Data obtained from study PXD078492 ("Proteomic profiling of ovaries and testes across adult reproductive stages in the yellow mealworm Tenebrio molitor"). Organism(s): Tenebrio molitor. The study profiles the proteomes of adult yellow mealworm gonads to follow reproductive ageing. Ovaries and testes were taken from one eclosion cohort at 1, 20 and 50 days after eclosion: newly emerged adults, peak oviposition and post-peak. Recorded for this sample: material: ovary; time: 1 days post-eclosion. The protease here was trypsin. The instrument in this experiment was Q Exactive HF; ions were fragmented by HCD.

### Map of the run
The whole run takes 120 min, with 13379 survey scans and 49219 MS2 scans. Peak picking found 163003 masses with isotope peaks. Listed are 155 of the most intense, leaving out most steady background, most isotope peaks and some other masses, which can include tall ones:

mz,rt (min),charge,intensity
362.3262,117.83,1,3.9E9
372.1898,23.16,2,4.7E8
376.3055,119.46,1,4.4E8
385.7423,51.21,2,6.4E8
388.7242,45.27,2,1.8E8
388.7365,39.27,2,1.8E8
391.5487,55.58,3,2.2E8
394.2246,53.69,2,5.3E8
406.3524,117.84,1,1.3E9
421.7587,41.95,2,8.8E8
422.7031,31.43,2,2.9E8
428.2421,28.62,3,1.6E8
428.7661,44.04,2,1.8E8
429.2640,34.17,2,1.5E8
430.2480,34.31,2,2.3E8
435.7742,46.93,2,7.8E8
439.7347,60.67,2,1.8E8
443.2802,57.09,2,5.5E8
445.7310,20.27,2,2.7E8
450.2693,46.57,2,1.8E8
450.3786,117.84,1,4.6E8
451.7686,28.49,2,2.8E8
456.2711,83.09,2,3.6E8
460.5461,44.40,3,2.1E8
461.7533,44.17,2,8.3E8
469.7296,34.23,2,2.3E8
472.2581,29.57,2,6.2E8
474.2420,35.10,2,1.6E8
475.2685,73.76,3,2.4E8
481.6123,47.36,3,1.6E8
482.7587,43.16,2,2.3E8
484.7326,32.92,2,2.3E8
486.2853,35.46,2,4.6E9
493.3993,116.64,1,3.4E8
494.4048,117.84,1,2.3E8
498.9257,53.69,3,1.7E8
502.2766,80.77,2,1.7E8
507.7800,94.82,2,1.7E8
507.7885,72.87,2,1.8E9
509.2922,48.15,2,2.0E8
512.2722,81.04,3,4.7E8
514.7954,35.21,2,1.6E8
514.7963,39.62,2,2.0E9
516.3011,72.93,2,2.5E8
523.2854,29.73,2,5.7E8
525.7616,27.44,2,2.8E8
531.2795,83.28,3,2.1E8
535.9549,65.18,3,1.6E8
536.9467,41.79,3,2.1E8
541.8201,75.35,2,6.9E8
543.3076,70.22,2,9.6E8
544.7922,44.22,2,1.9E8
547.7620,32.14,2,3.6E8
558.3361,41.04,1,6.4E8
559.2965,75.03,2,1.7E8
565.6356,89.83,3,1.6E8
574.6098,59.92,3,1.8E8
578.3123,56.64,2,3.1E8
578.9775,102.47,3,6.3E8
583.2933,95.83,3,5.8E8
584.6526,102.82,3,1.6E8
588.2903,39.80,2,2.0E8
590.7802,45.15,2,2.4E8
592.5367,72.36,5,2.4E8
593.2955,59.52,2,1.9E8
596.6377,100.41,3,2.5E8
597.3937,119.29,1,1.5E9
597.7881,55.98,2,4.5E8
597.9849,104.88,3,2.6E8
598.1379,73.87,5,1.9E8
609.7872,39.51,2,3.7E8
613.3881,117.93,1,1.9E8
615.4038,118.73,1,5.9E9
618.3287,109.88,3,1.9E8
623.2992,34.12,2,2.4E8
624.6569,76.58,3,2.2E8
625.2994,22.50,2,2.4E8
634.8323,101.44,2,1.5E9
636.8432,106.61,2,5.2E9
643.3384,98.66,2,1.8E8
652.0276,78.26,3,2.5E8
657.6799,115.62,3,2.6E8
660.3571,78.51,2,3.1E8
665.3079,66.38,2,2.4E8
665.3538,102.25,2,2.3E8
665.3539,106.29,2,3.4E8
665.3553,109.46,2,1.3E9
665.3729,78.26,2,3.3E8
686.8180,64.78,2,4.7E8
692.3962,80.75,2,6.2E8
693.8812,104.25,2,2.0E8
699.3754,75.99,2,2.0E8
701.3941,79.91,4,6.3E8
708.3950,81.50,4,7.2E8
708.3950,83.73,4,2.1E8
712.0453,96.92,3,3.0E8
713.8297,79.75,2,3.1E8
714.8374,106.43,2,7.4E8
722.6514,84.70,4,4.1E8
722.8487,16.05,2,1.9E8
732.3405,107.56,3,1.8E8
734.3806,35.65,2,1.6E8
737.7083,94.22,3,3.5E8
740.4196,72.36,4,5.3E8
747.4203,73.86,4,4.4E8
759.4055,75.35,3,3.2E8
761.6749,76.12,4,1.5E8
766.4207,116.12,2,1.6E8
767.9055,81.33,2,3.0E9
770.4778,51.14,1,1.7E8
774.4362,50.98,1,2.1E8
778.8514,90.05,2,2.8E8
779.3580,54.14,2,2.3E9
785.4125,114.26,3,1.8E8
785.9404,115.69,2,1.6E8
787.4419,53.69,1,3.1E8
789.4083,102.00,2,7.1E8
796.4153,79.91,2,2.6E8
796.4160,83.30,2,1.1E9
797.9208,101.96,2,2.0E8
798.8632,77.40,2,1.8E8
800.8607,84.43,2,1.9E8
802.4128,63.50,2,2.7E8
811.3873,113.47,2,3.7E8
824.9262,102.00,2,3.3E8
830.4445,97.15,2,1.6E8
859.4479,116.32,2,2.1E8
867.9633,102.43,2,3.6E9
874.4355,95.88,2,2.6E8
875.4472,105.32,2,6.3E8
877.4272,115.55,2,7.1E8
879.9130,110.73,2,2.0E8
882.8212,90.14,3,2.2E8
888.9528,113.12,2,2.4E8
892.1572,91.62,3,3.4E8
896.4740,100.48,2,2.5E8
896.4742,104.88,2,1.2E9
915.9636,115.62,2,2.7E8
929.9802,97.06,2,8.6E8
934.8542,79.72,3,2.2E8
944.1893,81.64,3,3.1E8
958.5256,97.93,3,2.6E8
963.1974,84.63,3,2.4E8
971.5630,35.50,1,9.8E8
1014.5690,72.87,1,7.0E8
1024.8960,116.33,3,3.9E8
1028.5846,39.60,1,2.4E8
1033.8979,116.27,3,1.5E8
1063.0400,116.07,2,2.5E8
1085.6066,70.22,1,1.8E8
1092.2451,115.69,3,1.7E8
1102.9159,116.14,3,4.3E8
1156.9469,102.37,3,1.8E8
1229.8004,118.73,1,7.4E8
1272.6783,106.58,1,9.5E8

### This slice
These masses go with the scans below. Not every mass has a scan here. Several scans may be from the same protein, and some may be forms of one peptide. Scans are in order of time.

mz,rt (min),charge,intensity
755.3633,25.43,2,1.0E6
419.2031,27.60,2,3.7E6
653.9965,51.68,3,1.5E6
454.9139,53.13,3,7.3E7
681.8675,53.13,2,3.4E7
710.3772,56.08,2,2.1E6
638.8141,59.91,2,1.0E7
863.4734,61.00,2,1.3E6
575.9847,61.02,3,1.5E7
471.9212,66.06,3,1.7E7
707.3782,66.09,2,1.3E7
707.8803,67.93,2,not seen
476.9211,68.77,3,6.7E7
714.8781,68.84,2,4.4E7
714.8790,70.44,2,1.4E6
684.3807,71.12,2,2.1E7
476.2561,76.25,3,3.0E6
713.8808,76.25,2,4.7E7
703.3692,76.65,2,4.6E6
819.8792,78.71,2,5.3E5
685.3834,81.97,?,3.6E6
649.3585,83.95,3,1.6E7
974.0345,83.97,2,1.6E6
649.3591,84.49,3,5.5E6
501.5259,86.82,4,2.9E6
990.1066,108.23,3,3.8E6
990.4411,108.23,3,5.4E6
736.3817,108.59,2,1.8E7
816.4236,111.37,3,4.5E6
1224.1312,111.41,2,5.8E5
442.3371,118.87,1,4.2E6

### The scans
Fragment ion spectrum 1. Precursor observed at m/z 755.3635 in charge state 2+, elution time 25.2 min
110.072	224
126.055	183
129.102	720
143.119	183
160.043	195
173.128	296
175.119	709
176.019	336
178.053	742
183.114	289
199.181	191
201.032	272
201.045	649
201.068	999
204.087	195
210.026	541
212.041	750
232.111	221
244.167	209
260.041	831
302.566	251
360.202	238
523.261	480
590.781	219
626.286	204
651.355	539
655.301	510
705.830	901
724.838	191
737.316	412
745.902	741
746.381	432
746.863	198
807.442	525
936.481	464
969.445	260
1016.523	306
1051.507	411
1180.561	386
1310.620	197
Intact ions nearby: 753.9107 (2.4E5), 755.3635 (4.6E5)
Peak annotations:
mz,ion
173.128,a2
175.119,y1
183.114,b2-H2O
360.202,y3
523.261,y4
590.781,y10 2+
651.355,y5
655.301,y11 2+
705.830,y12 2+
746.863,precursor-NH3 2+
807.442,y7
936.481,y8
969.445,b9-H2O
1051.507,y9
1180.561,y10
Suggested sequence: VTEEDEGVKYANR, probability 99%

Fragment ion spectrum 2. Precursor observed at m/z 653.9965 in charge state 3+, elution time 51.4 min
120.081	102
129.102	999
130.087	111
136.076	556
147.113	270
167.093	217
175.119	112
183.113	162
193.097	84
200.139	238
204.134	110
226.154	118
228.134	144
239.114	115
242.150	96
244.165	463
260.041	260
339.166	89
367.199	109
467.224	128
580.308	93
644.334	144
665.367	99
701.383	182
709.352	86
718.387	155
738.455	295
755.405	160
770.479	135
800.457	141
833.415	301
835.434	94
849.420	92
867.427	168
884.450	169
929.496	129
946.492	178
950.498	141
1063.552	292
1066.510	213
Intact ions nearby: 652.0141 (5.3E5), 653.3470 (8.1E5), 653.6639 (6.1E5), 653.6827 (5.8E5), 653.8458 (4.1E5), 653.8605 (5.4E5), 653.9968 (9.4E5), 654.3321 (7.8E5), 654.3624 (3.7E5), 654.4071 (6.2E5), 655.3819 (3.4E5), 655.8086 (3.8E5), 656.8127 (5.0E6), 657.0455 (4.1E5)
Peak annotations:
mz,ion
129.102,y1-H2O
130.087,y1-NH3
136.076,imm(Y)
147.113,y1
226.154,y2-H2O
239.114,b2
244.165,y2
467.224,b4
580.308,b5
701.383,y6
709.352,b6
800.457,y7
867.427,b8
929.496,y8
Suggested sequence: THEVIETGYEVDDVKPK with an M+1 precursor, probability 99%

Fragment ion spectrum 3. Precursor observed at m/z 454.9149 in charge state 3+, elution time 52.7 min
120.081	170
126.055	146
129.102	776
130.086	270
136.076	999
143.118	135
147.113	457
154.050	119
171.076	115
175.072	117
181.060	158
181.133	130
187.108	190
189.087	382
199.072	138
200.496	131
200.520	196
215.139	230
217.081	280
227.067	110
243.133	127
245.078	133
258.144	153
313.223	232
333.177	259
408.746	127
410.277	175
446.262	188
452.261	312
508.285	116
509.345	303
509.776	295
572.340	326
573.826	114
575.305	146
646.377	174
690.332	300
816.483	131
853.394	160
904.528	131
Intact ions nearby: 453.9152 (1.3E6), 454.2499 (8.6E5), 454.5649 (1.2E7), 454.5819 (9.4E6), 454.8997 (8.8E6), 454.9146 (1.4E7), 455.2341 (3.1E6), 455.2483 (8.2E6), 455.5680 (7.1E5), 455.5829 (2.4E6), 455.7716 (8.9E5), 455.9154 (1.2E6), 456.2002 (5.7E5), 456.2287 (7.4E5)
Peak annotations:
mz,ion
129.102,y1-H2O
130.086,y1-NH3
136.076,imm(Y)
147.113,y1
258.144,y2-H2O
313.223,b3
333.177,y3
410.277,b4
446.262,y4
509.345,b5
575.305,y5
690.332,y6
853.394,y7
Suggested sequence: KLAPVYDELGEK with an M+1 precursor, probability 90%

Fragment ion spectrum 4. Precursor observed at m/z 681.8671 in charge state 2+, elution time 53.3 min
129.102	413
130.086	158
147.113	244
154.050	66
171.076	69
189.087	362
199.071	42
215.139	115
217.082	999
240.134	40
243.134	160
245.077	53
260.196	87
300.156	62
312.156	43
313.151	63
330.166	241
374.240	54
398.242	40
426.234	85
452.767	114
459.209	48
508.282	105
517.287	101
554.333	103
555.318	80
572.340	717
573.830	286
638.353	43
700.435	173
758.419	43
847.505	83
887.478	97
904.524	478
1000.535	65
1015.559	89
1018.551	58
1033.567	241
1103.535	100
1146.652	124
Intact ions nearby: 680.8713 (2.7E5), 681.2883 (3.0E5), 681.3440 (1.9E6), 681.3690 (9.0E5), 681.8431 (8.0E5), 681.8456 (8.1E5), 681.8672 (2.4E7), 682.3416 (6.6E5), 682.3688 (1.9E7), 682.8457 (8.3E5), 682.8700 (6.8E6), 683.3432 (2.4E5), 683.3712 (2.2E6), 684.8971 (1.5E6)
Peak annotations:
mz,ion
129.102,y1-H2O
130.086,y1-NH3
147.113,y1
189.087,a2
199.071,b2-H2O
215.139,EL-CO internal
217.082,b2
243.134,EL internal
260.196,y2
300.156,LEG internal
312.156,b3-H2O
313.151,PTN internal
330.166,b3
374.240,y3
426.234,PTNL internal
452.767,y8 2+
459.209,b4
508.282,y9-H2O 2+
517.287,y9 2+
554.333,y5-H2O
555.318,y5-NH3
572.340,y5
573.830,y10 2+
638.353,y11 2+
700.435,y6
847.505,y7
904.524,y8
1015.559,y9-H2O
1033.567,y9
1103.535,b10
1146.652,y10
Suggested sequence: SELEGFKPTNLK, probability 99%

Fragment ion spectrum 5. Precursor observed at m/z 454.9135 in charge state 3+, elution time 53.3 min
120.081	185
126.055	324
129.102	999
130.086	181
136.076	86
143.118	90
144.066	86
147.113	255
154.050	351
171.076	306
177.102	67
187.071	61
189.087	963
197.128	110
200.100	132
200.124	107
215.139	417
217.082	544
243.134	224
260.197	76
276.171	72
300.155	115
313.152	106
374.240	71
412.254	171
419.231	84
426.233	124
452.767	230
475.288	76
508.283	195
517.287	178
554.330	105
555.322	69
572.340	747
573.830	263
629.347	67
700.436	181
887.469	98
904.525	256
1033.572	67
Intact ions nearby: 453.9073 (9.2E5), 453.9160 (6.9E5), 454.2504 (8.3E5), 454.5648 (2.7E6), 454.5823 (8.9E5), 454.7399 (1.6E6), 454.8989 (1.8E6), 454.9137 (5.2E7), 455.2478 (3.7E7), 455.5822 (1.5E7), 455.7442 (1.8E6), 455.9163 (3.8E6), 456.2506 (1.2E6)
The same neutral mass as scan 4, at another charge and at about the same time. Shared peaks include that scan's y3, y5, y6, y8, y8 2+, y9, y9 2+ and y10 2+.
Peak annotations:
mz,ion
120.081,imm(F)
129.102,y1-H2O
130.086,y1-NH3
147.113,y1
187.071,EG internal
189.087,a2
215.139,EL-CO internal
217.082,b2
243.134,EL internal
260.197,y2
276.171,FK internal
300.155,LEG internal
313.152,PTN internal
374.240,y3
426.233,PTNL internal
452.767,y8 2+
475.288,y4
508.283,y9-H2O 2+
517.287,y9 2+
554.330,y5-H2O
572.340,y5
573.830,y10 2+
629.347,y11-H2O 2+
700.436,y6
904.525,y8
1033.572,y9
Suggested sequence: SELEGFKPTNLK, probability 99%

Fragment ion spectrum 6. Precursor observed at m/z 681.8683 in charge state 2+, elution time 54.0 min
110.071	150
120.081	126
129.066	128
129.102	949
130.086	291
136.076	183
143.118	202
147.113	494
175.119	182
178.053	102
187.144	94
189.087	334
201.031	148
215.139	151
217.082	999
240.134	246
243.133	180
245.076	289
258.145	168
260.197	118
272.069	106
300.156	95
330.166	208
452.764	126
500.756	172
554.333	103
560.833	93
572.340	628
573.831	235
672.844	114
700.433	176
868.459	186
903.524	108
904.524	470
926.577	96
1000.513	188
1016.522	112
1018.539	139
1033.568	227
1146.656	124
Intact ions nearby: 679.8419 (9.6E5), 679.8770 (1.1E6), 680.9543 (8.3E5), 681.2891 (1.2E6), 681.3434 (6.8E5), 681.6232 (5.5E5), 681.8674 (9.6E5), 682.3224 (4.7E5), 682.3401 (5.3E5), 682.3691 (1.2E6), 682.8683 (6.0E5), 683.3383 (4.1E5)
Same precursor as scan 4. The peaks in common include that scan's y2, y5, y6, y8, y8 2+, y9, y10 and y10 2+.
Peak annotations:
mz,ion
120.081,imm(F)
129.102,y1-H2O
130.086,y1-NH3
147.113,y1
189.087,a2
215.139,EL-CO internal
217.082,b2
243.133,EL internal
260.197,y2
300.156,LEG internal
330.166,b3
452.764,y8 2+
554.333,y5-H2O
572.340,y5
573.831,y10 2+
700.433,y6
904.524,y8
1033.568,y9
1146.656,y10
Suggested sequence: SELEGFKPTNLK, probability 99%

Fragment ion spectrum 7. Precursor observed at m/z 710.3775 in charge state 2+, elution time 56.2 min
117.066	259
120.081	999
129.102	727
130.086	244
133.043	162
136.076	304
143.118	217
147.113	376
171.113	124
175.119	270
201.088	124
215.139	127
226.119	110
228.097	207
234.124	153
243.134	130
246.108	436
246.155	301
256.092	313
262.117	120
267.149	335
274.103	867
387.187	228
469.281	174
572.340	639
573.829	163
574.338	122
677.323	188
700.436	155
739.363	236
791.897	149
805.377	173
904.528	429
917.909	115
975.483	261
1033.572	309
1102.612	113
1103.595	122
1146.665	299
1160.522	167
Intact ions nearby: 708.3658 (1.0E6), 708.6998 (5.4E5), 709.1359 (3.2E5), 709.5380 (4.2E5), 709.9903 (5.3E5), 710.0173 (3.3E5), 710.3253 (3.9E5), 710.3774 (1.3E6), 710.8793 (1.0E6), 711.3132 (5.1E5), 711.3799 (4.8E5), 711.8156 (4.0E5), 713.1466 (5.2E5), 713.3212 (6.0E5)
Peak annotations:
mz,ion
117.066,a1
120.081,imm(F)
129.102,y1-H2O
130.086,y1-NH3
147.113,y1
215.139,EL-CO internal
243.134,EL internal
246.108,a2
256.092,b2-H2O
274.103,b2
387.187,b3
572.340,y5
573.829,y10 2+
700.436,y6
904.528,y8
1033.572,y9
Suggested sequence: (cam)-SELEGFKPTNLK, probability 45%; SE(cam)LEGFKPTNLK, probability 25%; something else, probability 30%

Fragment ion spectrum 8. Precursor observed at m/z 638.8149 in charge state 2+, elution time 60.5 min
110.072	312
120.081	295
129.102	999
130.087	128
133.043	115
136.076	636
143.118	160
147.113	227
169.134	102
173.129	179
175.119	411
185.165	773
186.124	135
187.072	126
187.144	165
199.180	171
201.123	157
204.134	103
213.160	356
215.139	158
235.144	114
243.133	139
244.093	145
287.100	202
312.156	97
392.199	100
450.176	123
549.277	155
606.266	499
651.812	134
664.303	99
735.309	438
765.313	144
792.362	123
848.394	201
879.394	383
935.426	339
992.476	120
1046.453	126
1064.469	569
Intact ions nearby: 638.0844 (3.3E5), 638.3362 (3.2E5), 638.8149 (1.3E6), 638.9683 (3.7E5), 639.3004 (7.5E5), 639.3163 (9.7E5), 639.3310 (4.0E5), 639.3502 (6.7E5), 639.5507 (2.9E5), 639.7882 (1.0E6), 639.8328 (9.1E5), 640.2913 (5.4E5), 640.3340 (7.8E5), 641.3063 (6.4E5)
Peak annotations:
mz,ion
133.043,imm(C(cam))
175.119,y1
185.165,a2
213.160,b2
450.176,y3
606.266,y5
735.309,y6
848.394,y7
935.426,y8
1046.453,y9-H2O
1064.469,y9
Suggested sequence: LVESLEGVC(cam)DR, probability 99%

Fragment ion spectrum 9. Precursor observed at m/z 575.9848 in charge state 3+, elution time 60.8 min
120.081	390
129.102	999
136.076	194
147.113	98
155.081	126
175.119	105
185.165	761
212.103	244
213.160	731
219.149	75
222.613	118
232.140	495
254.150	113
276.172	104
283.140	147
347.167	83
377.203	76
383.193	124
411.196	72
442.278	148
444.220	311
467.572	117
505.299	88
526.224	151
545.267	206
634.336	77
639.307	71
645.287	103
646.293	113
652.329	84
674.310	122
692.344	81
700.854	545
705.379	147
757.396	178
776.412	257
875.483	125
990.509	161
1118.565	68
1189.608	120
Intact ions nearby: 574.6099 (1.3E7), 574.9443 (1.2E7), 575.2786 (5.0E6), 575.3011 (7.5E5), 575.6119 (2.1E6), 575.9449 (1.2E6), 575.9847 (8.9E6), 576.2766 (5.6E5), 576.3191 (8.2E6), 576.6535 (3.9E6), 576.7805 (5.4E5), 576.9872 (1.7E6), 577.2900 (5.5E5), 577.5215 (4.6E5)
Peak annotations:
mz,ion
129.102,y1-H2O
147.113,y1
185.165,a2
212.103,PN internal
213.160,b2
283.140,PNA internal
377.203,y3
411.196,PNAQ internal
467.572,y13 3+
505.299,y4
526.224,PNAQD internal
634.336,y5
652.329,y12 2+
692.344,y13-NH3 2+
700.854,y13 2+
705.379,y6
757.396,y14 2+
776.412,y7
875.483,y8
990.509,y9
1118.565,y10
1189.608,y11
Suggested sequence: IVLPNAQDVAAEKTEK, probability 99%
Probable co-eluting peptide: FKPGVEFDQETPDGR (3+), giving y1 175.119, y2 232.140, b2 276.172, y3 347.167, y4 444.220, y5 545.267, y6 674.310

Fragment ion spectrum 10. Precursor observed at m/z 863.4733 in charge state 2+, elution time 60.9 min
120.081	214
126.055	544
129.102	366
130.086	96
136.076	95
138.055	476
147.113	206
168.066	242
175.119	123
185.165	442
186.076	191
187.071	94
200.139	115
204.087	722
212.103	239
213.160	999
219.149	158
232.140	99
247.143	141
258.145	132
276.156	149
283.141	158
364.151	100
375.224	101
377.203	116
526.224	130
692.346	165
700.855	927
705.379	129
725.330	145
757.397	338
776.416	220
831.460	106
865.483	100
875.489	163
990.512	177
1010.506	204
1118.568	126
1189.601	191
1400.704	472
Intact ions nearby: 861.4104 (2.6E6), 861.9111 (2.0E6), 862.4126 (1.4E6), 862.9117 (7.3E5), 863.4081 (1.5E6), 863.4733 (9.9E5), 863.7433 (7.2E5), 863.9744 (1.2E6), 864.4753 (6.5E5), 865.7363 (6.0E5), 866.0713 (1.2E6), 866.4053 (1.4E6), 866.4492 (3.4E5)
Same neutral mass as scan 9, at another charge and at about the same time. Shared peaks include scan 9's y6, y7, y8, y9, y10, y11, y13 2+ and y14 2+.
Peak annotations:
mz,ion
129.102,y1-H2O
130.086,y1-NH3
147.113,y1
185.165,a2
212.103,PN internal
213.160,b2
258.145,y2-H2O
276.156,y2
283.141,PNA internal
377.203,y3
526.224,PNAQD internal
692.346,y13-NH3 2+
700.855,y13 2+
705.379,y6
757.397,y14 2+
776.416,y7
875.489,y8
990.512,y9
1118.568,y10
1189.601,y11
1400.704,y13
Suggested sequence: IVLPNAQDVAAEKTEK, probability 99%

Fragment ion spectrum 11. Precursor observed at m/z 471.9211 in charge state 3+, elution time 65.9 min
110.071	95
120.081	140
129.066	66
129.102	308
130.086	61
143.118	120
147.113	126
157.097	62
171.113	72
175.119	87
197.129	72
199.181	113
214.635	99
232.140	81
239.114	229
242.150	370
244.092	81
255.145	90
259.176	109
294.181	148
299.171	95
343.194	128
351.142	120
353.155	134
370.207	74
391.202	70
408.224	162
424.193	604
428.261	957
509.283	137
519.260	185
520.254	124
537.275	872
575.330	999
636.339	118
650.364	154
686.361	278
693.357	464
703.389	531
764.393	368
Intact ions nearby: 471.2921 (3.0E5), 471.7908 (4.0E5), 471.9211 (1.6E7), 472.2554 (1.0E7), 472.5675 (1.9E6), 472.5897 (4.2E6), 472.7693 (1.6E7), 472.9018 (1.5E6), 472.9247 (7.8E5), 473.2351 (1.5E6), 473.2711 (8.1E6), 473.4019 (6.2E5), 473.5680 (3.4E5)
Peak annotations:
mz,ion
110.071,imm(H)
120.081,imm(F)
129.066,AG internal
129.102,y1-H2O
130.086,y1-NH3
147.113,y1
157.097,GV internal
239.114,b2
242.150,IAG internal
244.092,EN internal
294.181,y2
299.171,NAL internal
353.155,b3
408.224,y3
424.193,b4
509.283,a5
520.254,b5-NH3
537.275,b5
636.339,y5
650.364,b6
693.357,y6
703.389,b7-H2O
764.393,y7
Suggested sequence: THNALIAGVENFK, probability 99%

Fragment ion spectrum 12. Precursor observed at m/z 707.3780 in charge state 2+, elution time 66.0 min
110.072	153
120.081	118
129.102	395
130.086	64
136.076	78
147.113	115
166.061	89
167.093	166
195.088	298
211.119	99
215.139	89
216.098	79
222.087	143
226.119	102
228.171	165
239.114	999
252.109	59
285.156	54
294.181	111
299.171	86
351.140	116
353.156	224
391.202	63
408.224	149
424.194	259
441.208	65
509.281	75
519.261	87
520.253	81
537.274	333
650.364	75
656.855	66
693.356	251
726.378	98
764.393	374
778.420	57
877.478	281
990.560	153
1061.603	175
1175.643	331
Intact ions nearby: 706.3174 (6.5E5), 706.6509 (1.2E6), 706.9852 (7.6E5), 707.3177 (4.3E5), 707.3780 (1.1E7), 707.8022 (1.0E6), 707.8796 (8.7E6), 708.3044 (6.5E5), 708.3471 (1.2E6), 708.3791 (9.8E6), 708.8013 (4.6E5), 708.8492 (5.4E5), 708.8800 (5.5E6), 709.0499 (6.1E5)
The same neutral mass as scan 11, at another charge and at about the same time. Recurring here: scan 11's b4, b5, b6, y1, y2, y3, y6 and y7.
Peak annotations:
mz,ion
110.072,imm(H)
120.081,imm(F)
129.102,y1-H2O
130.086,y1-NH3
147.113,y1
211.119,a2
239.114,b2
252.109,HN internal
294.181,y2
299.171,NAL internal
353.156,b3
408.224,y3
424.194,b4
509.281,a5
520.253,b5-NH3
537.274,b5
650.364,b6
656.855,y12 2+
693.356,y6
764.393,y7
778.420,b8
990.560,y9
1061.603,y10
1175.643,y11
Suggested sequence: THNALIAGVENFK, probability 99%

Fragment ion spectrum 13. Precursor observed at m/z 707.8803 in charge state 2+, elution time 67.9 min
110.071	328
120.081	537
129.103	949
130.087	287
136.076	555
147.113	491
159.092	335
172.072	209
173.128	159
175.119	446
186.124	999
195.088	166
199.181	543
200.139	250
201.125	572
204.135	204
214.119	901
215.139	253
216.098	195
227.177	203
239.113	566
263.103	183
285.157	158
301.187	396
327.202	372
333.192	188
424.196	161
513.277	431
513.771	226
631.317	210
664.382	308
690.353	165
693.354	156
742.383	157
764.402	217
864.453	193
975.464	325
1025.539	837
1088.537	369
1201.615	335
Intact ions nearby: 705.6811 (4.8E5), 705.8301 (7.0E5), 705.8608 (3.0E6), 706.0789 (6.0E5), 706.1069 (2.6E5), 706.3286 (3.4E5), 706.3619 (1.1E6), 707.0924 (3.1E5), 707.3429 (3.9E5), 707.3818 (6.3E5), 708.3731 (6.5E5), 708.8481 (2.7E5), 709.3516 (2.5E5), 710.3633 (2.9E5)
Peak annotations:
mz,ion
110.071,imm(H)
120.081,imm(F)
129.103,y1-H2O
130.087,y1-NH3
147.113,y1
239.113,b2
424.196,b4
693.354,y6
764.402,y7
Suggested sequence: THNALIAGVENFK with an M+1 precursor, probability 85%; something else, probability 15%

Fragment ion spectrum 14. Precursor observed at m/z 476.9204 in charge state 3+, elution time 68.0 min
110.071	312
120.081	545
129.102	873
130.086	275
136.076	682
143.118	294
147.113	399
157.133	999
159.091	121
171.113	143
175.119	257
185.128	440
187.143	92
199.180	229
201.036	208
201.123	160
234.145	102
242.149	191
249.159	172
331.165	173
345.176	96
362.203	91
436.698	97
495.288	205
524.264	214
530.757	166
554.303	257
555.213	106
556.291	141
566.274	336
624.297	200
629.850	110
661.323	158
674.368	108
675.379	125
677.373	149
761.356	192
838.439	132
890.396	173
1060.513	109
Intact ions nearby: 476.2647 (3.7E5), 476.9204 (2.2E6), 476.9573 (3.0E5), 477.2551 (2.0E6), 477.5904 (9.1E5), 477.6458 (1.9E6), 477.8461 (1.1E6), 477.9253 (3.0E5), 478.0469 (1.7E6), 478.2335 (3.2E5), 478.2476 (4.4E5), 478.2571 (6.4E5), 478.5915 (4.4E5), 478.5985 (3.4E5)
Peak annotations:
mz,ion
110.071,imm(H)
120.081,imm(F)
129.102,y1-H2O
130.086,y1-NH3
143.118,GI-CO internal
147.113,y1
157.133,a2
171.113,GI internal
185.128,b2
234.145,y2
242.149,IAG internal
345.176,y3-NH3
362.203,y3
436.698,y7-H2O 2+
530.757,y9 2+
566.274,y10 2+
624.297,y5
761.356,y6
890.396,y7
1060.513,y9
Suggested sequence: ALIAGIEHFDQSK, probability 99%

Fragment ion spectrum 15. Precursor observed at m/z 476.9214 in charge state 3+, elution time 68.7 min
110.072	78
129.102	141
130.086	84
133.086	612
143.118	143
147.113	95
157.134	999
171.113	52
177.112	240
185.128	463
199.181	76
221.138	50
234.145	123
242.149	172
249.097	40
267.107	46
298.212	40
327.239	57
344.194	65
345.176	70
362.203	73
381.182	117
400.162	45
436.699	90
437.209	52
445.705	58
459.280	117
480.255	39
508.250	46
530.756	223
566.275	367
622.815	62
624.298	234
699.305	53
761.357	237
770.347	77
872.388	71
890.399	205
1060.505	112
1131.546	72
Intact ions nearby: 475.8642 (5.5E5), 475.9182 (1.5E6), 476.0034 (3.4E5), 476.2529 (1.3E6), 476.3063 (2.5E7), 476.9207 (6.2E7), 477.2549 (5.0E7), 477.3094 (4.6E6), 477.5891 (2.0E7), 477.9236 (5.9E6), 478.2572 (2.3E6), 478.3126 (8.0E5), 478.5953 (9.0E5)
Same precursor as scan 14. Recurring here: scan 14's y2, y3, y5, y6, y7, y9, y9 2+ and y10 2+.
Peak annotations:
mz,ion
110.072,imm(H)
129.102,y1-H2O
130.086,y1-NH3
143.118,GI-CO internal
147.113,y1
157.134,a2
171.113,GI internal
185.128,b2
234.145,y2
242.149,IAG internal
249.097,EH-H2O internal
267.107,EH internal
298.212,b3
344.194,y3-H2O
345.176,y3-NH3
362.203,y3
381.182,y6 2+
400.162,HFD internal
436.699,y7-H2O 2+
445.705,y7 2+
530.756,y9 2+
566.275,y10 2+
622.815,y11 2+
624.298,y5
761.357,y6
872.388,y7-H2O
890.399,y7
1060.505,y9
1131.546,y10
Suggested sequence: ALIAGIEHFDQSK, probability 99%

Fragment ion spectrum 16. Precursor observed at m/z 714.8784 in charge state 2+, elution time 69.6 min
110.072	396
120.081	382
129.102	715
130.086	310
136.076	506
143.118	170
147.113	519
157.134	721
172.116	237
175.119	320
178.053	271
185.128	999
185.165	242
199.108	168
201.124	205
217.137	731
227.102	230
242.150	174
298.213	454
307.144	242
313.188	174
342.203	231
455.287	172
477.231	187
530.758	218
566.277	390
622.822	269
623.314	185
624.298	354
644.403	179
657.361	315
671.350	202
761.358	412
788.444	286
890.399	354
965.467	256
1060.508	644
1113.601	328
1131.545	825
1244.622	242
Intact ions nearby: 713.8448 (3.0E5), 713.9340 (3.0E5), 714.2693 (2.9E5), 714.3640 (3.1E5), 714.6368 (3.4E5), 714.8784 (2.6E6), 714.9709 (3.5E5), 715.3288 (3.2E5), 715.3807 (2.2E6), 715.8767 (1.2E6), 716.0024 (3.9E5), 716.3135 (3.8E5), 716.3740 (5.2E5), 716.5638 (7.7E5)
The same neutral mass as scan 15, in a different charge state. Shared peaks include scan 15's y5, y6, y7, y9, y9 2+, y10, y10 2+ and y11 2+.
Peak annotations:
mz,ion
110.072,imm(H)
120.081,imm(F)
129.102,y1-H2O
130.086,y1-NH3
147.113,y1
157.134,a2
185.128,b2
242.150,IAG internal
298.213,b3
477.231,y4
530.758,y9 2+
566.277,y10 2+
622.822,y11 2+
624.298,y5
761.358,y6
890.399,y7
1060.508,y9
1131.545,y10
1244.622,y11
Suggested sequence: ALIAGIEHFDQSK, probability 99%

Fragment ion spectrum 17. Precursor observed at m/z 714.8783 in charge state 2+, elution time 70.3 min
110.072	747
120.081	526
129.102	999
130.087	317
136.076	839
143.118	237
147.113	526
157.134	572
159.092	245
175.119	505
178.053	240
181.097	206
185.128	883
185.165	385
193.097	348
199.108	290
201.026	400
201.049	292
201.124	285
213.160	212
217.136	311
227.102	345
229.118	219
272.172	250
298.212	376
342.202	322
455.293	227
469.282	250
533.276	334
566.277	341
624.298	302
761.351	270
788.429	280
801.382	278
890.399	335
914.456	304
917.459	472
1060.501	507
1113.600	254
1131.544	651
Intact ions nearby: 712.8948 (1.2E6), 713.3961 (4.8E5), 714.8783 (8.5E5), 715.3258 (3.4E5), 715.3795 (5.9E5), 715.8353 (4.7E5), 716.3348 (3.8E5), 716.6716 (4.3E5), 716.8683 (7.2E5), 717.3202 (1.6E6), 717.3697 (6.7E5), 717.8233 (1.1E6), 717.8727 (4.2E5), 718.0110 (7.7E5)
The same precursor as scan 16. Shared peaks include that scan's b3, y1, y5, y6, y7, y9, y10 and y10 2+.
Peak annotations:
mz,ion
110.072,imm(H)
120.081,imm(F)
129.102,y1-H2O
130.087,y1-NH3
147.113,y1
157.134,a2
185.128,b2
298.212,b3
566.277,y10 2+
624.298,y5
761.351,y6
890.399,y7
1060.501,y9
1131.544,y10
Suggested sequence: ALIAGIEHFDQSK, probability 99%

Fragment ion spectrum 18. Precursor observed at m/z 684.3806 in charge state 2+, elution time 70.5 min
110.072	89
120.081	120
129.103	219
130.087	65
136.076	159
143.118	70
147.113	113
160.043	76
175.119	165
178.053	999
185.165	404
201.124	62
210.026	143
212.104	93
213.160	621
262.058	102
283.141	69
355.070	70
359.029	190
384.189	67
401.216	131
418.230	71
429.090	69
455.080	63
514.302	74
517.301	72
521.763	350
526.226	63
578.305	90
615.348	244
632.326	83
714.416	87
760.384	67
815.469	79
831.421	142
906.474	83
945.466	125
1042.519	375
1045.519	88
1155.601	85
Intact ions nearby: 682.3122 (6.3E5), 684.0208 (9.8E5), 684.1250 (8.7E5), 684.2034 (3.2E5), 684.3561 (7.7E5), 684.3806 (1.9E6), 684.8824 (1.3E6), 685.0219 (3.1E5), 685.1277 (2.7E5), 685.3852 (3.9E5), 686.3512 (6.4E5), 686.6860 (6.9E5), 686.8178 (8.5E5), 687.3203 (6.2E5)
Compared with scan 10, the neutral mass is about 358.19 Da lighter. Shared peaks include scan 10's b2 and y1. Moved by the same mass: that scan's y7 to 418.230 (y4 here), y8 to 517.301 (y5 here), y9 to 632.326 (y6 here), y10 to 760.384 (y7 here), y11 to 831.421 (y8 here).
Peak annotations:
mz,ion
129.103,y1-H2O
130.087,y1-NH3
147.113,y1
185.165,a2
212.104,PN internal
213.160,b2
283.141,PNA internal
418.230,y4
517.301,y5
521.763,y10 2+
526.226,PNAQD internal
578.305,y11 2+
632.326,y6
760.384,y7
831.421,y8
945.466,y9
1042.519,y10
1155.601,y11
Suggested sequence: IVLPNAQDVAAEK, probability 99%
Probable co-eluting peptide: KDNPPPGTVVDDTVTLPER (3+), giving y1 175.119, y3 401.216, y4 514.302, y5 615.348, y6 714.416, y7 815.469, b9 906.474, y9 1045.519

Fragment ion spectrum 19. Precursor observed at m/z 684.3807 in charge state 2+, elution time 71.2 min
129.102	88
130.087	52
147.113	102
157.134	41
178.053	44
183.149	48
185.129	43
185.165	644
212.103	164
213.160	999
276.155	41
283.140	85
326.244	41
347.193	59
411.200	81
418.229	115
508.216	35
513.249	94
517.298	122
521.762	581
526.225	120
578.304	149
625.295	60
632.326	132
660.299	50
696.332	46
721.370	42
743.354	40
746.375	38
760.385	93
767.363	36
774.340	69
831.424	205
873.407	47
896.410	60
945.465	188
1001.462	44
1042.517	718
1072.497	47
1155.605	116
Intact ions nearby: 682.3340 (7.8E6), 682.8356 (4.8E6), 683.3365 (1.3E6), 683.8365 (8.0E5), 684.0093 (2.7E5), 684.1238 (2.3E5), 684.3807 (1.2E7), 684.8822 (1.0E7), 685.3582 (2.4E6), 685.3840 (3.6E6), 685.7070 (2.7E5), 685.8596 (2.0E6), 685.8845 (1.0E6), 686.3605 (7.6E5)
The same precursor as scan 18. The peaks in common include scan 18's y6, y7, y8, y9, y10, y10 2+, y11 and y11 2+.
Peak annotations:
mz,ion
129.102,y1-H2O
130.087,y1-NH3
147.113,y1
185.165,a2
212.103,PN internal
213.160,b2
276.155,y2
283.140,PNA internal
326.244,b3
347.193,y3
411.200,PNAQ internal
418.229,y4
513.249,y10-NH3 2+
517.298,y5
521.762,y10 2+
526.225,PNAQD internal
578.304,y11 2+
625.295,PNAQDV internal
632.326,y6
743.354,y7-NH3
760.385,y7
831.424,y8
945.465,y9
1042.517,y10
1155.605,y11
Suggested sequence: IVLPNAQDVAAEK, probability 99%

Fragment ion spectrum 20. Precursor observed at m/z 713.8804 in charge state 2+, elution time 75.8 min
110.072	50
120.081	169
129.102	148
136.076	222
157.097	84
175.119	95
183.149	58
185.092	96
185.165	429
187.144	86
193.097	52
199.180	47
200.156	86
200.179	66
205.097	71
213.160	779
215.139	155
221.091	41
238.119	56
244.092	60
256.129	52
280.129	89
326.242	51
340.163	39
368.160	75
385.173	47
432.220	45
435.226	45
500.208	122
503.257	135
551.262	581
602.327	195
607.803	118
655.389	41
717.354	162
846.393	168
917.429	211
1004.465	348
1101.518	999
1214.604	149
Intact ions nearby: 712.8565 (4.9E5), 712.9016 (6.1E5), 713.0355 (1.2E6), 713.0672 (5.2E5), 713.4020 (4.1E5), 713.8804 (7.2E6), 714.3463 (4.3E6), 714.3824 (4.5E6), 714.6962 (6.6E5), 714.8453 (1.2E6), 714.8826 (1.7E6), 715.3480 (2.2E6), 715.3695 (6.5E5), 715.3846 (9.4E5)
Peak annotations:
mz,ion
157.097,PS-CO internal
175.119,y1
185.092,PS internal
185.165,a2
213.160,b2
238.119,PSA-H2O internal
256.129,PSA internal
326.242,b3
385.173,PSAE internal
432.220,y3
503.257,y4
551.262,y10 2+
602.327,y5
607.803,y11 2+
717.354,y6
846.393,y7
917.429,y8
1004.465,y9
1101.518,y10
1214.604,y11
Suggested sequence: IVLPSAEDVAQER, probability 99%

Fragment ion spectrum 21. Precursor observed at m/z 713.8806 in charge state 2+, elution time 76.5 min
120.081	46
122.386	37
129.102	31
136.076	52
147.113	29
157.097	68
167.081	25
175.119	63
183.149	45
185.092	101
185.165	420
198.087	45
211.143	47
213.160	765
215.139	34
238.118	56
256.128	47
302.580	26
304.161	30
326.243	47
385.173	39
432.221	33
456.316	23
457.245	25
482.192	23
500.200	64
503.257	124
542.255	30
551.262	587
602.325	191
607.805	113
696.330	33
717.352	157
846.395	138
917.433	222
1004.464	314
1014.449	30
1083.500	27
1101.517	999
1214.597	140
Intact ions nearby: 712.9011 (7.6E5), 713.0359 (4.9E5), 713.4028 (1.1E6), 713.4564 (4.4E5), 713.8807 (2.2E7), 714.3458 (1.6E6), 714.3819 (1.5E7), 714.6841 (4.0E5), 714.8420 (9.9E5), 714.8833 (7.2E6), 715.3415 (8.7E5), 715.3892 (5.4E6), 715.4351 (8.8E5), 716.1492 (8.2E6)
Same precursor as scan 20. Recurring here: scan 20's y6, y7, y8, y9, y10, y10 2+, y11 and y11 2+.
Peak annotations:
mz,ion
157.097,PS-CO internal
167.081,PS-H2O internal
175.119,y1
183.149,LP-CO internal
185.092,PS internal
185.165,a2
211.143,LP internal
213.160,b2
238.118,PSA-H2O internal
256.128,PSA internal
304.161,y2
326.243,b3
385.173,PSAE internal
432.221,y3
500.200,PSAED internal
503.257,y4
542.255,y10-H2O 2+
551.262,y10 2+
602.325,y5
607.805,y11 2+
717.352,y6
846.395,y7
917.433,y8
1004.464,y9
1083.500,y10-H2O
1101.517,y10
1214.597,y11
Suggested sequence: IVLPSAEDVAQER, probability 99%

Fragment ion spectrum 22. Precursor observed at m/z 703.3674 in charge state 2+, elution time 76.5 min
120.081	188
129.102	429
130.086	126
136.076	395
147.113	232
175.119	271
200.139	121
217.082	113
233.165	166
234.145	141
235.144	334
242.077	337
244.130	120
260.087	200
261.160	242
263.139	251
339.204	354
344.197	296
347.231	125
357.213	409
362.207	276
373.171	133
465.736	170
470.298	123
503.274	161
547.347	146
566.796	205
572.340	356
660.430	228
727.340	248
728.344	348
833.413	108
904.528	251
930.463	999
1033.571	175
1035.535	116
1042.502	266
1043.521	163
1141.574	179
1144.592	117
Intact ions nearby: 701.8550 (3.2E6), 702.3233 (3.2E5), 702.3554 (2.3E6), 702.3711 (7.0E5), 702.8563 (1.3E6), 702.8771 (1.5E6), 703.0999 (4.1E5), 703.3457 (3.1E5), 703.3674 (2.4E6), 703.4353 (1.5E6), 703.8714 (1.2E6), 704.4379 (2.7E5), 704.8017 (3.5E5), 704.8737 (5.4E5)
Peak annotations:
mz,ion
120.081,imm(F)
129.102,y1-H2O
130.086,y1-NH3
147.113,y1
242.077,b2-H2O
260.087,b2
357.213,y3-NH3
373.171,b3
572.340,y5
904.528,y8
1033.571,y9
Suggested sequence: (carb)-SELEGFKPTNLK, probability 40%; something else, probability 60%

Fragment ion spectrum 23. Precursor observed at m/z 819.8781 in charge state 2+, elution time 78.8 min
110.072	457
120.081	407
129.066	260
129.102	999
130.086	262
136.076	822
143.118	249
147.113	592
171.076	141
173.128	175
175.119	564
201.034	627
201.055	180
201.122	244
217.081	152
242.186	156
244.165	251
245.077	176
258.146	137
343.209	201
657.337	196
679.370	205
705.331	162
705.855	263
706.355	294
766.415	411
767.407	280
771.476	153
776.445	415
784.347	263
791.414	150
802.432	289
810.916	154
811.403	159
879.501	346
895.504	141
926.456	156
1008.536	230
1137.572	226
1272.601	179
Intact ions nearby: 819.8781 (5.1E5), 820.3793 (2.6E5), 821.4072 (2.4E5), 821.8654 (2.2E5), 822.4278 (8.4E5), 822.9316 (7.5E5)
Peak annotations:
mz,ion
120.081,imm(F)
129.066,b2
129.102,y1-H2O
130.086,y1-NH3
147.113,y1
242.186,y2-H2O
679.370,y6
766.415,y7
879.501,y8
1008.536,y9
1137.572,y10
Suggested sequence: GAEDEEELSSNAFLK, probability 99%

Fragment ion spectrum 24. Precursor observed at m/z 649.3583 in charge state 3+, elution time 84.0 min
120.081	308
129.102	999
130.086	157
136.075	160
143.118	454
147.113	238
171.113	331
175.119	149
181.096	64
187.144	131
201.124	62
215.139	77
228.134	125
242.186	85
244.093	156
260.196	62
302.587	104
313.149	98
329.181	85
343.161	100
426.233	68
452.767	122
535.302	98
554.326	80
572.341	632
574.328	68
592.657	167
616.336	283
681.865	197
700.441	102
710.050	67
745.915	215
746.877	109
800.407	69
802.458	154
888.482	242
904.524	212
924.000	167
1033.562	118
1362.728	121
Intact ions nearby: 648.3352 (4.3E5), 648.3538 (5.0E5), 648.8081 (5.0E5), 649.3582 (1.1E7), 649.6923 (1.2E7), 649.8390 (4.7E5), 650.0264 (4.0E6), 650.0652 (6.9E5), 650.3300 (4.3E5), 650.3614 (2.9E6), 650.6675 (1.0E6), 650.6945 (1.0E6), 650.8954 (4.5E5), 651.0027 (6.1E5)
Compared with scan 6, this peptide measures about 583.33 Da heavier. Shared peaks include scan 6's y1, y2, y5, y6, y8, y8 2+ and y9. Shifted by that mass: that scan's b2 to 800.407 (b8 here).
Peak annotations:
mz,ion
120.081,imm(F)
129.102,y1-H2O
130.086,y1-NH3
143.118,a2
147.113,y1
171.113,b2
228.134,b3
242.186,y2-H2O
244.093,AGD internal
260.196,y2
313.149,PTN internal
329.181,TNL internal
343.161,b4
426.233,PTNL internal
452.767,y8 2+
554.326,y5-H2O
572.341,y5
592.657,y16 3+
616.336,y17 3+
681.865,y12 2+
700.441,y6
745.915,y13 2+
800.407,b8
802.458,y14 2+
888.482,y16 2+
904.524,y8
924.000,y17 2+
1033.562,y9
1362.728,y12
Suggested sequence: VAGDLKSELEGFKPTNLK, probability 99%

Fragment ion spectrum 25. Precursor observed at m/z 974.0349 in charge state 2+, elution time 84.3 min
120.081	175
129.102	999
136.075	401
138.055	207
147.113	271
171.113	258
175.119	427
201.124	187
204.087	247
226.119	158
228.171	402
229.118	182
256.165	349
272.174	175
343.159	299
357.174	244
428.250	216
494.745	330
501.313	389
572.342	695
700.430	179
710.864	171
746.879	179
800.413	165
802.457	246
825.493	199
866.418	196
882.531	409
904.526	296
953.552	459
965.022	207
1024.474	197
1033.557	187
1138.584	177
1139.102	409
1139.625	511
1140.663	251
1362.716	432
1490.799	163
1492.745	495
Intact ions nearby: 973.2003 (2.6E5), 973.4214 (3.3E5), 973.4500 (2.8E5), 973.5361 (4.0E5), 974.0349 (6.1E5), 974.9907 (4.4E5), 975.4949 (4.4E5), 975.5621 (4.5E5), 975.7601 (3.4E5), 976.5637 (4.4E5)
Peak annotations:
mz,ion
120.081,imm(F)
129.102,y1-H2O
147.113,y1
171.113,b2
343.159,b4
357.174,AGDL internal
572.342,y5
700.430,y6
800.413,b8
802.457,y14 2+
904.526,y8
965.022,precursor-NH3 2+
1033.557,y9
1362.716,y12
1490.799,y13
Suggested sequence: VAGDLKSELEGFKPTNLK with an M+1 precursor, probability 99%

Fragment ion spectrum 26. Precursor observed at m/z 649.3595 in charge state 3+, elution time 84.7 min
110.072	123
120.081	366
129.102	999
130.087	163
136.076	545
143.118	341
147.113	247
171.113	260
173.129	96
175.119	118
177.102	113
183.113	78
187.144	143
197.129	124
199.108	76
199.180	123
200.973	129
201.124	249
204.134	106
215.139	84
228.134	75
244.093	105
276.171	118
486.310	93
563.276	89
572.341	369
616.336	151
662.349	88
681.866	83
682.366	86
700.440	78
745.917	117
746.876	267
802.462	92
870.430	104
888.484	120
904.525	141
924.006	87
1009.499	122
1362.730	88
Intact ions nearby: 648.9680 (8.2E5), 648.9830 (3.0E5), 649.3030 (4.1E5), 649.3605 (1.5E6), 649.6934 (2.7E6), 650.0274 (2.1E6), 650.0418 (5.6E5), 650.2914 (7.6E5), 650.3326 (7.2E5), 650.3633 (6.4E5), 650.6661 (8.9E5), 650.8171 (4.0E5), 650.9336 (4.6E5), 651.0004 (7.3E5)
The same precursor as scan 24. The peaks in common include that scan's y8, y12, y12 2+, y13 2+, y14 2+, y16 2+, y17 2+ and y17 3+.
Peak annotations:
mz,ion
120.081,imm(F)
129.102,y1-H2O
130.087,y1-NH3
143.118,a2
147.113,y1
171.113,b2
228.134,b3
244.093,AGD internal
572.341,y5
616.336,y17 3+
681.866,y12 2+
682.366,y12 2+ 13C
700.440,y6
745.917,y13 2+
802.462,y14 2+
888.484,y16 2+
904.525,y8
924.006,y17 2+
1362.730,y12
Suggested sequence: VAGDLKSELEGFKPTNLK, probability 99%

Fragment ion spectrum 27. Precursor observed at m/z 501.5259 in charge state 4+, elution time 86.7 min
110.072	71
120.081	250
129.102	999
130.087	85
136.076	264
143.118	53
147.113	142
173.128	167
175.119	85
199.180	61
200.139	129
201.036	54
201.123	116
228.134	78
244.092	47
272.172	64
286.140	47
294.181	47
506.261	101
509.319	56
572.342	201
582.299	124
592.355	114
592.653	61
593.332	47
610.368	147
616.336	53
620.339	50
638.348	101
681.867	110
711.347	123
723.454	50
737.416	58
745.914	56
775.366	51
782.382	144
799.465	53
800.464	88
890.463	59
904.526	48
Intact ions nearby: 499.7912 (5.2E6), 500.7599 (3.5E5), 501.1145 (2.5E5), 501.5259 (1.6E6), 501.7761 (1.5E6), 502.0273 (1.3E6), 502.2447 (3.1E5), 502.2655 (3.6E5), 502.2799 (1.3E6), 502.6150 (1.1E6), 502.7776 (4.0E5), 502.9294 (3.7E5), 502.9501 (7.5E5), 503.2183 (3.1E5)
Peak annotations:
mz,ion
120.081,imm(F)
129.102,a1
130.087,y1-NH3
147.113,y1
200.139,a2
228.134,b2
244.092,AGD internal
286.140,GDL internal
572.342,y5
592.653,y16 3+
616.336,y17 3+
638.348,y11 2+
681.867,y12 2+
745.914,y13 2+
904.526,y8
Suggested sequence: (cam)-VAGDLKSELEGFKPTNLK, probability 35%; something else, probability 65%

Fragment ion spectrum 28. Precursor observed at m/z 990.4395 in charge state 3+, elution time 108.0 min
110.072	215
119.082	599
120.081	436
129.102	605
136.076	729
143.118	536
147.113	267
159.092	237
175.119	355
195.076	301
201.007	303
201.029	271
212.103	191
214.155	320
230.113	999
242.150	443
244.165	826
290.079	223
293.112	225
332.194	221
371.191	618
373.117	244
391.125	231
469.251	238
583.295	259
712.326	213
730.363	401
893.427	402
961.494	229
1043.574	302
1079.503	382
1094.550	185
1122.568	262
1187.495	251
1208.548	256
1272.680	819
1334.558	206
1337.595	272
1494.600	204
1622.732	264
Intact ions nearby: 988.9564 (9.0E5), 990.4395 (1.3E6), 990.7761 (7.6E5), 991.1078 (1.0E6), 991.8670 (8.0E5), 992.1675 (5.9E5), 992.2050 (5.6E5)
Peak annotations:
mz,ion
110.072,imm(H)
120.081,imm(F)
129.102,y1-H2O
136.076,imm(Y)
147.113,y1
159.092,imm(W)
212.103,b2-H2O
230.113,b2
290.079,C(cam)E internal
332.194,y3
371.191,LEQ internal
373.117,b3-NH3
469.251,y4
583.295,y5
730.363,y6
893.427,y7
1079.503,y8
1208.548,y9
1337.595,y10
1622.732,y13
Suggested sequence: TQC(cam)ETLLEQNEGDIEEWYFNHQGK with an M+1 precursor, probability 85%; something else, probability 15%

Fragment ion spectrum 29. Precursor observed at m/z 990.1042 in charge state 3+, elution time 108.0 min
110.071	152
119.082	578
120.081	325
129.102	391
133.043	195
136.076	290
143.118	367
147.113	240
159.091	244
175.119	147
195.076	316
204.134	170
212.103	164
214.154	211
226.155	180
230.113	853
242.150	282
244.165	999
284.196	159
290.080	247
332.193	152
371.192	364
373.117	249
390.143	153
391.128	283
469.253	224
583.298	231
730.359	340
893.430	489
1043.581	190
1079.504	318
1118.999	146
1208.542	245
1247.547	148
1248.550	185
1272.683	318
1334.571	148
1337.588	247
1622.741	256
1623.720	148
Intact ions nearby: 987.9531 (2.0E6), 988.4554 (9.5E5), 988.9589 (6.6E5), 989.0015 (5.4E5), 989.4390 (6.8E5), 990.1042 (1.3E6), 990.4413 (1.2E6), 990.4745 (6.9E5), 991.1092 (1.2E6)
Peak annotations:
mz,ion
110.071,imm(H)
120.081,imm(F)
129.102,y1-H2O
133.043,imm(C(cam))
136.076,imm(Y)
147.113,y1
159.091,imm(W)
204.134,y2
212.103,b2-H2O
230.113,b2
290.080,C(cam)E internal
332.193,y3
371.192,LEQ internal
373.117,b3-NH3
390.143,b3
391.128,C(cam)ET internal
469.253,y4
583.298,y5
730.359,y6
893.430,y7
1079.504,y8
1208.542,y9
1337.588,y10
1622.741,y13
Suggested sequence: TQC(cam)ETLLEQNEGDIEEWYFNHQGK, probability 99%

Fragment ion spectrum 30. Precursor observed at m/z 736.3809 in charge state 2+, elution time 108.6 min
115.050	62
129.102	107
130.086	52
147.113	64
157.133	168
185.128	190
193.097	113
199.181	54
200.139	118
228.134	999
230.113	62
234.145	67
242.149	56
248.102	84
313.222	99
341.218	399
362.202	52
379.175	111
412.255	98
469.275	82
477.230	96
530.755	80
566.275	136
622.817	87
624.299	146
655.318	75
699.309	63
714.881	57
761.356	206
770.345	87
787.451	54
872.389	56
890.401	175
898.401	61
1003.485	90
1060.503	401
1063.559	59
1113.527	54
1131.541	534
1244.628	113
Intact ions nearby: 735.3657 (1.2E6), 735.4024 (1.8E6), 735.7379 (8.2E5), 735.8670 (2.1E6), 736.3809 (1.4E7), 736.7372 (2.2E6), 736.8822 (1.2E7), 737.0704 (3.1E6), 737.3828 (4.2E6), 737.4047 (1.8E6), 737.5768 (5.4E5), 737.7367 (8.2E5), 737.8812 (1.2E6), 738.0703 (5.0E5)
Relative to scan 15, this peptide measures about 43.00 Da heavier. The peaks in common include that scan's y5, y6, y7, y9, y9 2+, y10, y10 2+ and y11 2+. Shifted by that mass: scan 15's b2 to 228.134, b3 to 341.218.
Peak annotations:
mz,ion
115.050,b1
129.102,y1-H2O
130.086,y1-NH3
147.113,y1
157.133,IA-CO internal
185.128,IA internal
200.139,a2
228.134,b2
234.145,y2
242.149,IAG internal
313.222,a3
341.218,b3
362.202,y3
412.255,b4
469.275,b5
477.230,y4
530.755,y9 2+
566.275,y10 2+
622.817,y11 2+
624.299,y5
761.356,y6
872.389,y7-H2O
890.401,y7
1003.485,y8
1060.503,y9
1113.527,y10-H2O
1131.541,y10
1244.628,y11
Suggested sequence: (carb)-ALIAGIEHFDQSK, probability 90%

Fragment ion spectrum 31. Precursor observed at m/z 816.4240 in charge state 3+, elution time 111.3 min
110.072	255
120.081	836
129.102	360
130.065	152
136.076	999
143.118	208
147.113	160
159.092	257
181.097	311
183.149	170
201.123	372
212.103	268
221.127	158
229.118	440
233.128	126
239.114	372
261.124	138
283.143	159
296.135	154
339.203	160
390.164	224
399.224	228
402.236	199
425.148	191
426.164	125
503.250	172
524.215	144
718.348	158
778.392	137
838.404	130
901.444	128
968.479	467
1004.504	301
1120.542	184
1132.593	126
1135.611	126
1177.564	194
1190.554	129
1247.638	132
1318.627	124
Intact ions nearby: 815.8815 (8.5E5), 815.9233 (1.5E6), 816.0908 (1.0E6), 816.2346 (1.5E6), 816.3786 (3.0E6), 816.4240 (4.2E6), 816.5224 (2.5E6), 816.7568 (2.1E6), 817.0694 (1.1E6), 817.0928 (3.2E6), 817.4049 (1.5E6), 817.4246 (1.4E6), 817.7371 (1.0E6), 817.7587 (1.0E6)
Peak annotations:
mz,ion
129.102,y1-H2O
136.076,imm(Y)
147.113,y1
159.092,imm(W)
201.123,a2
229.118,b2
261.124,y2-NH3
390.164,PYE internal
399.224,b4
503.250,IPYE internal
968.479,y16 2+
1004.504,y9
1132.593,y10
1247.638,y11
Suggested sequence: VELGIPYELWDKPSVEVTNMK, probability 90%

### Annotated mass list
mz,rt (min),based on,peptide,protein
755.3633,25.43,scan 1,VTEEDEGVKYANR,Rap-GAP domain-containing protein (A0A8J6HTR9)
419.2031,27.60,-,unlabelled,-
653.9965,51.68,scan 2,THEVIETGYEVDDVKPK with an M+1 precursor,Rap-GAP domain-containing protein (A0A8J6HTR9)
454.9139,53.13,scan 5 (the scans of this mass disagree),SELEGFKPTNLK,RanBP2-type domain-containing protein (A0A8J6H7W6)
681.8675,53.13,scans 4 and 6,SELEGFKPTNLK,RanBP2-type domain-containing protein (A0A8J6H7W6)
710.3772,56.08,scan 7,(cam)-SELEGFKPTNLK (only a guess),"RanBP2-type domain-containing protein (A0A8J6H7W6), if the peptide is right"
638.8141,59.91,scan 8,LVESLEGVC(cam)DR,Rap-GAP domain-containing protein (A0A8J6HTR9)
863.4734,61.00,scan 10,IVLPNAQDVAAEKTEK,RanBP2-type domain-containing protein (A0A8J6H7W6)
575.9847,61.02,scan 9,IVLPNAQDVAAEKTEK,RanBP2-type domain-containing protein (A0A8J6H7W6)
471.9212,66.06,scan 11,THNALIAGVENFK,RanBP2-type domain-containing protein (A0A8J6H7W6)
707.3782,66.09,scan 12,THNALIAGVENFK,RanBP2-type domain-containing protein (A0A8J6H7W6)
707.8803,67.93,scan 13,THNALIAGVENFK with an M+1 precursor,RanBP2-type domain-containing protein (A0A8J6H7W6)
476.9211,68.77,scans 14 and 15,ALIAGIEHFDQSK,RanBP2-type domain-containing protein (A0A8J6H7W6)
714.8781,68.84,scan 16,ALIAGIEHFDQSK,RanBP2-type domain-containing protein (A0A8J6H7W6)
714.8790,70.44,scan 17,ALIAGIEHFDQSK,RanBP2-type domain-containing protein (A0A8J6H7W6)
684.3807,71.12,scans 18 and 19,IVLPNAQDVAAEK,RanBP2-type domain-containing protein (A0A8J6H7W6)
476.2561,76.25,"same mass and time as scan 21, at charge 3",IVLPSAEDVAQER,RanBP2-type domain-containing protein (A0A8J6H7W6)
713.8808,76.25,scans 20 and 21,IVLPSAEDVAQER,RanBP2-type domain-containing protein (A0A8J6H7W6)
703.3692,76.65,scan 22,(carb)-SELEGFKPTNLK (only a guess),"RanBP2-type domain-containing protein (A0A8J6H7W6), if the peptide is right"
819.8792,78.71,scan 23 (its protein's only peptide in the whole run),GAEDEEELSSNAFLK,UDP-glucose:glycoprotein glucosyltransferase (A0A8J6HY28) (rests on one peptide)
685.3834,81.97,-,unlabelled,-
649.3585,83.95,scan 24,VAGDLKSELEGFKPTNLK,RanBP2-type domain-containing protein (A0A8J6H7W6)
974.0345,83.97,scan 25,VAGDLKSELEGFKPTNLK with an M+1 precursor,RanBP2-type domain-containing protein (A0A8J6H7W6)
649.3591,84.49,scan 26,VAGDLKSELEGFKPTNLK,RanBP2-type domain-containing protein (A0A8J6H7W6)
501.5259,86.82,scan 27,(cam)-VAGDLKSELEGFKPTNLK (only a guess),"RanBP2-type domain-containing protein (A0A8J6H7W6), if the peptide is right"
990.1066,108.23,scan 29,TQC(cam)ETLLEQNEGDIEEWYFNHQGK,Rap-GAP domain-containing protein (A0A8J6HTR9)
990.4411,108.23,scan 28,TQC(cam)ETLLEQNEGDIEEWYFNHQGK with an M+1 precursor,Rap-GAP domain-containing protein (A0A8J6HTR9)
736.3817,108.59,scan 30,(carb)-ALIAGIEHFDQSK,RanBP2-type domain-containing protein (A0A8J6H7W6)
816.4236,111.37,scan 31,VELGIPYELWDKPSVEVTNMK,Rap-GAP domain-containing protein (A0A8J6HTR9)
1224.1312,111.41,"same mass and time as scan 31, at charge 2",VELGIPYELWDKPSVEVTNMK,Rap-GAP domain-containing protein (A0A8J6HTR9)
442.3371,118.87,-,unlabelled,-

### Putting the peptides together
- Scans 1, 2, 8, 28, 29 and 31: 5 peptides of Rap-GAP domain-containing protein (GEV33_002713, A0A8J6HTR9). These scans cover residues 1739-1751, 1772-1788, 1800-1810 and 1847-1891 of its 1931 residues.
- Scans 4, 5, 6, 9, 10, 11, 12, 13, 14, 15, 16, 17, 18, 19, 20, 21, 24, 25, 26 and 30: 7 peptides of RanBP2-type domain-containing protein (GEV33_013124, A0A8J6H7W6). These scans cover residues 376-393, 401-426 and 439-467 of its 861 residues. Scans 7, 22 and 27 may belong here too.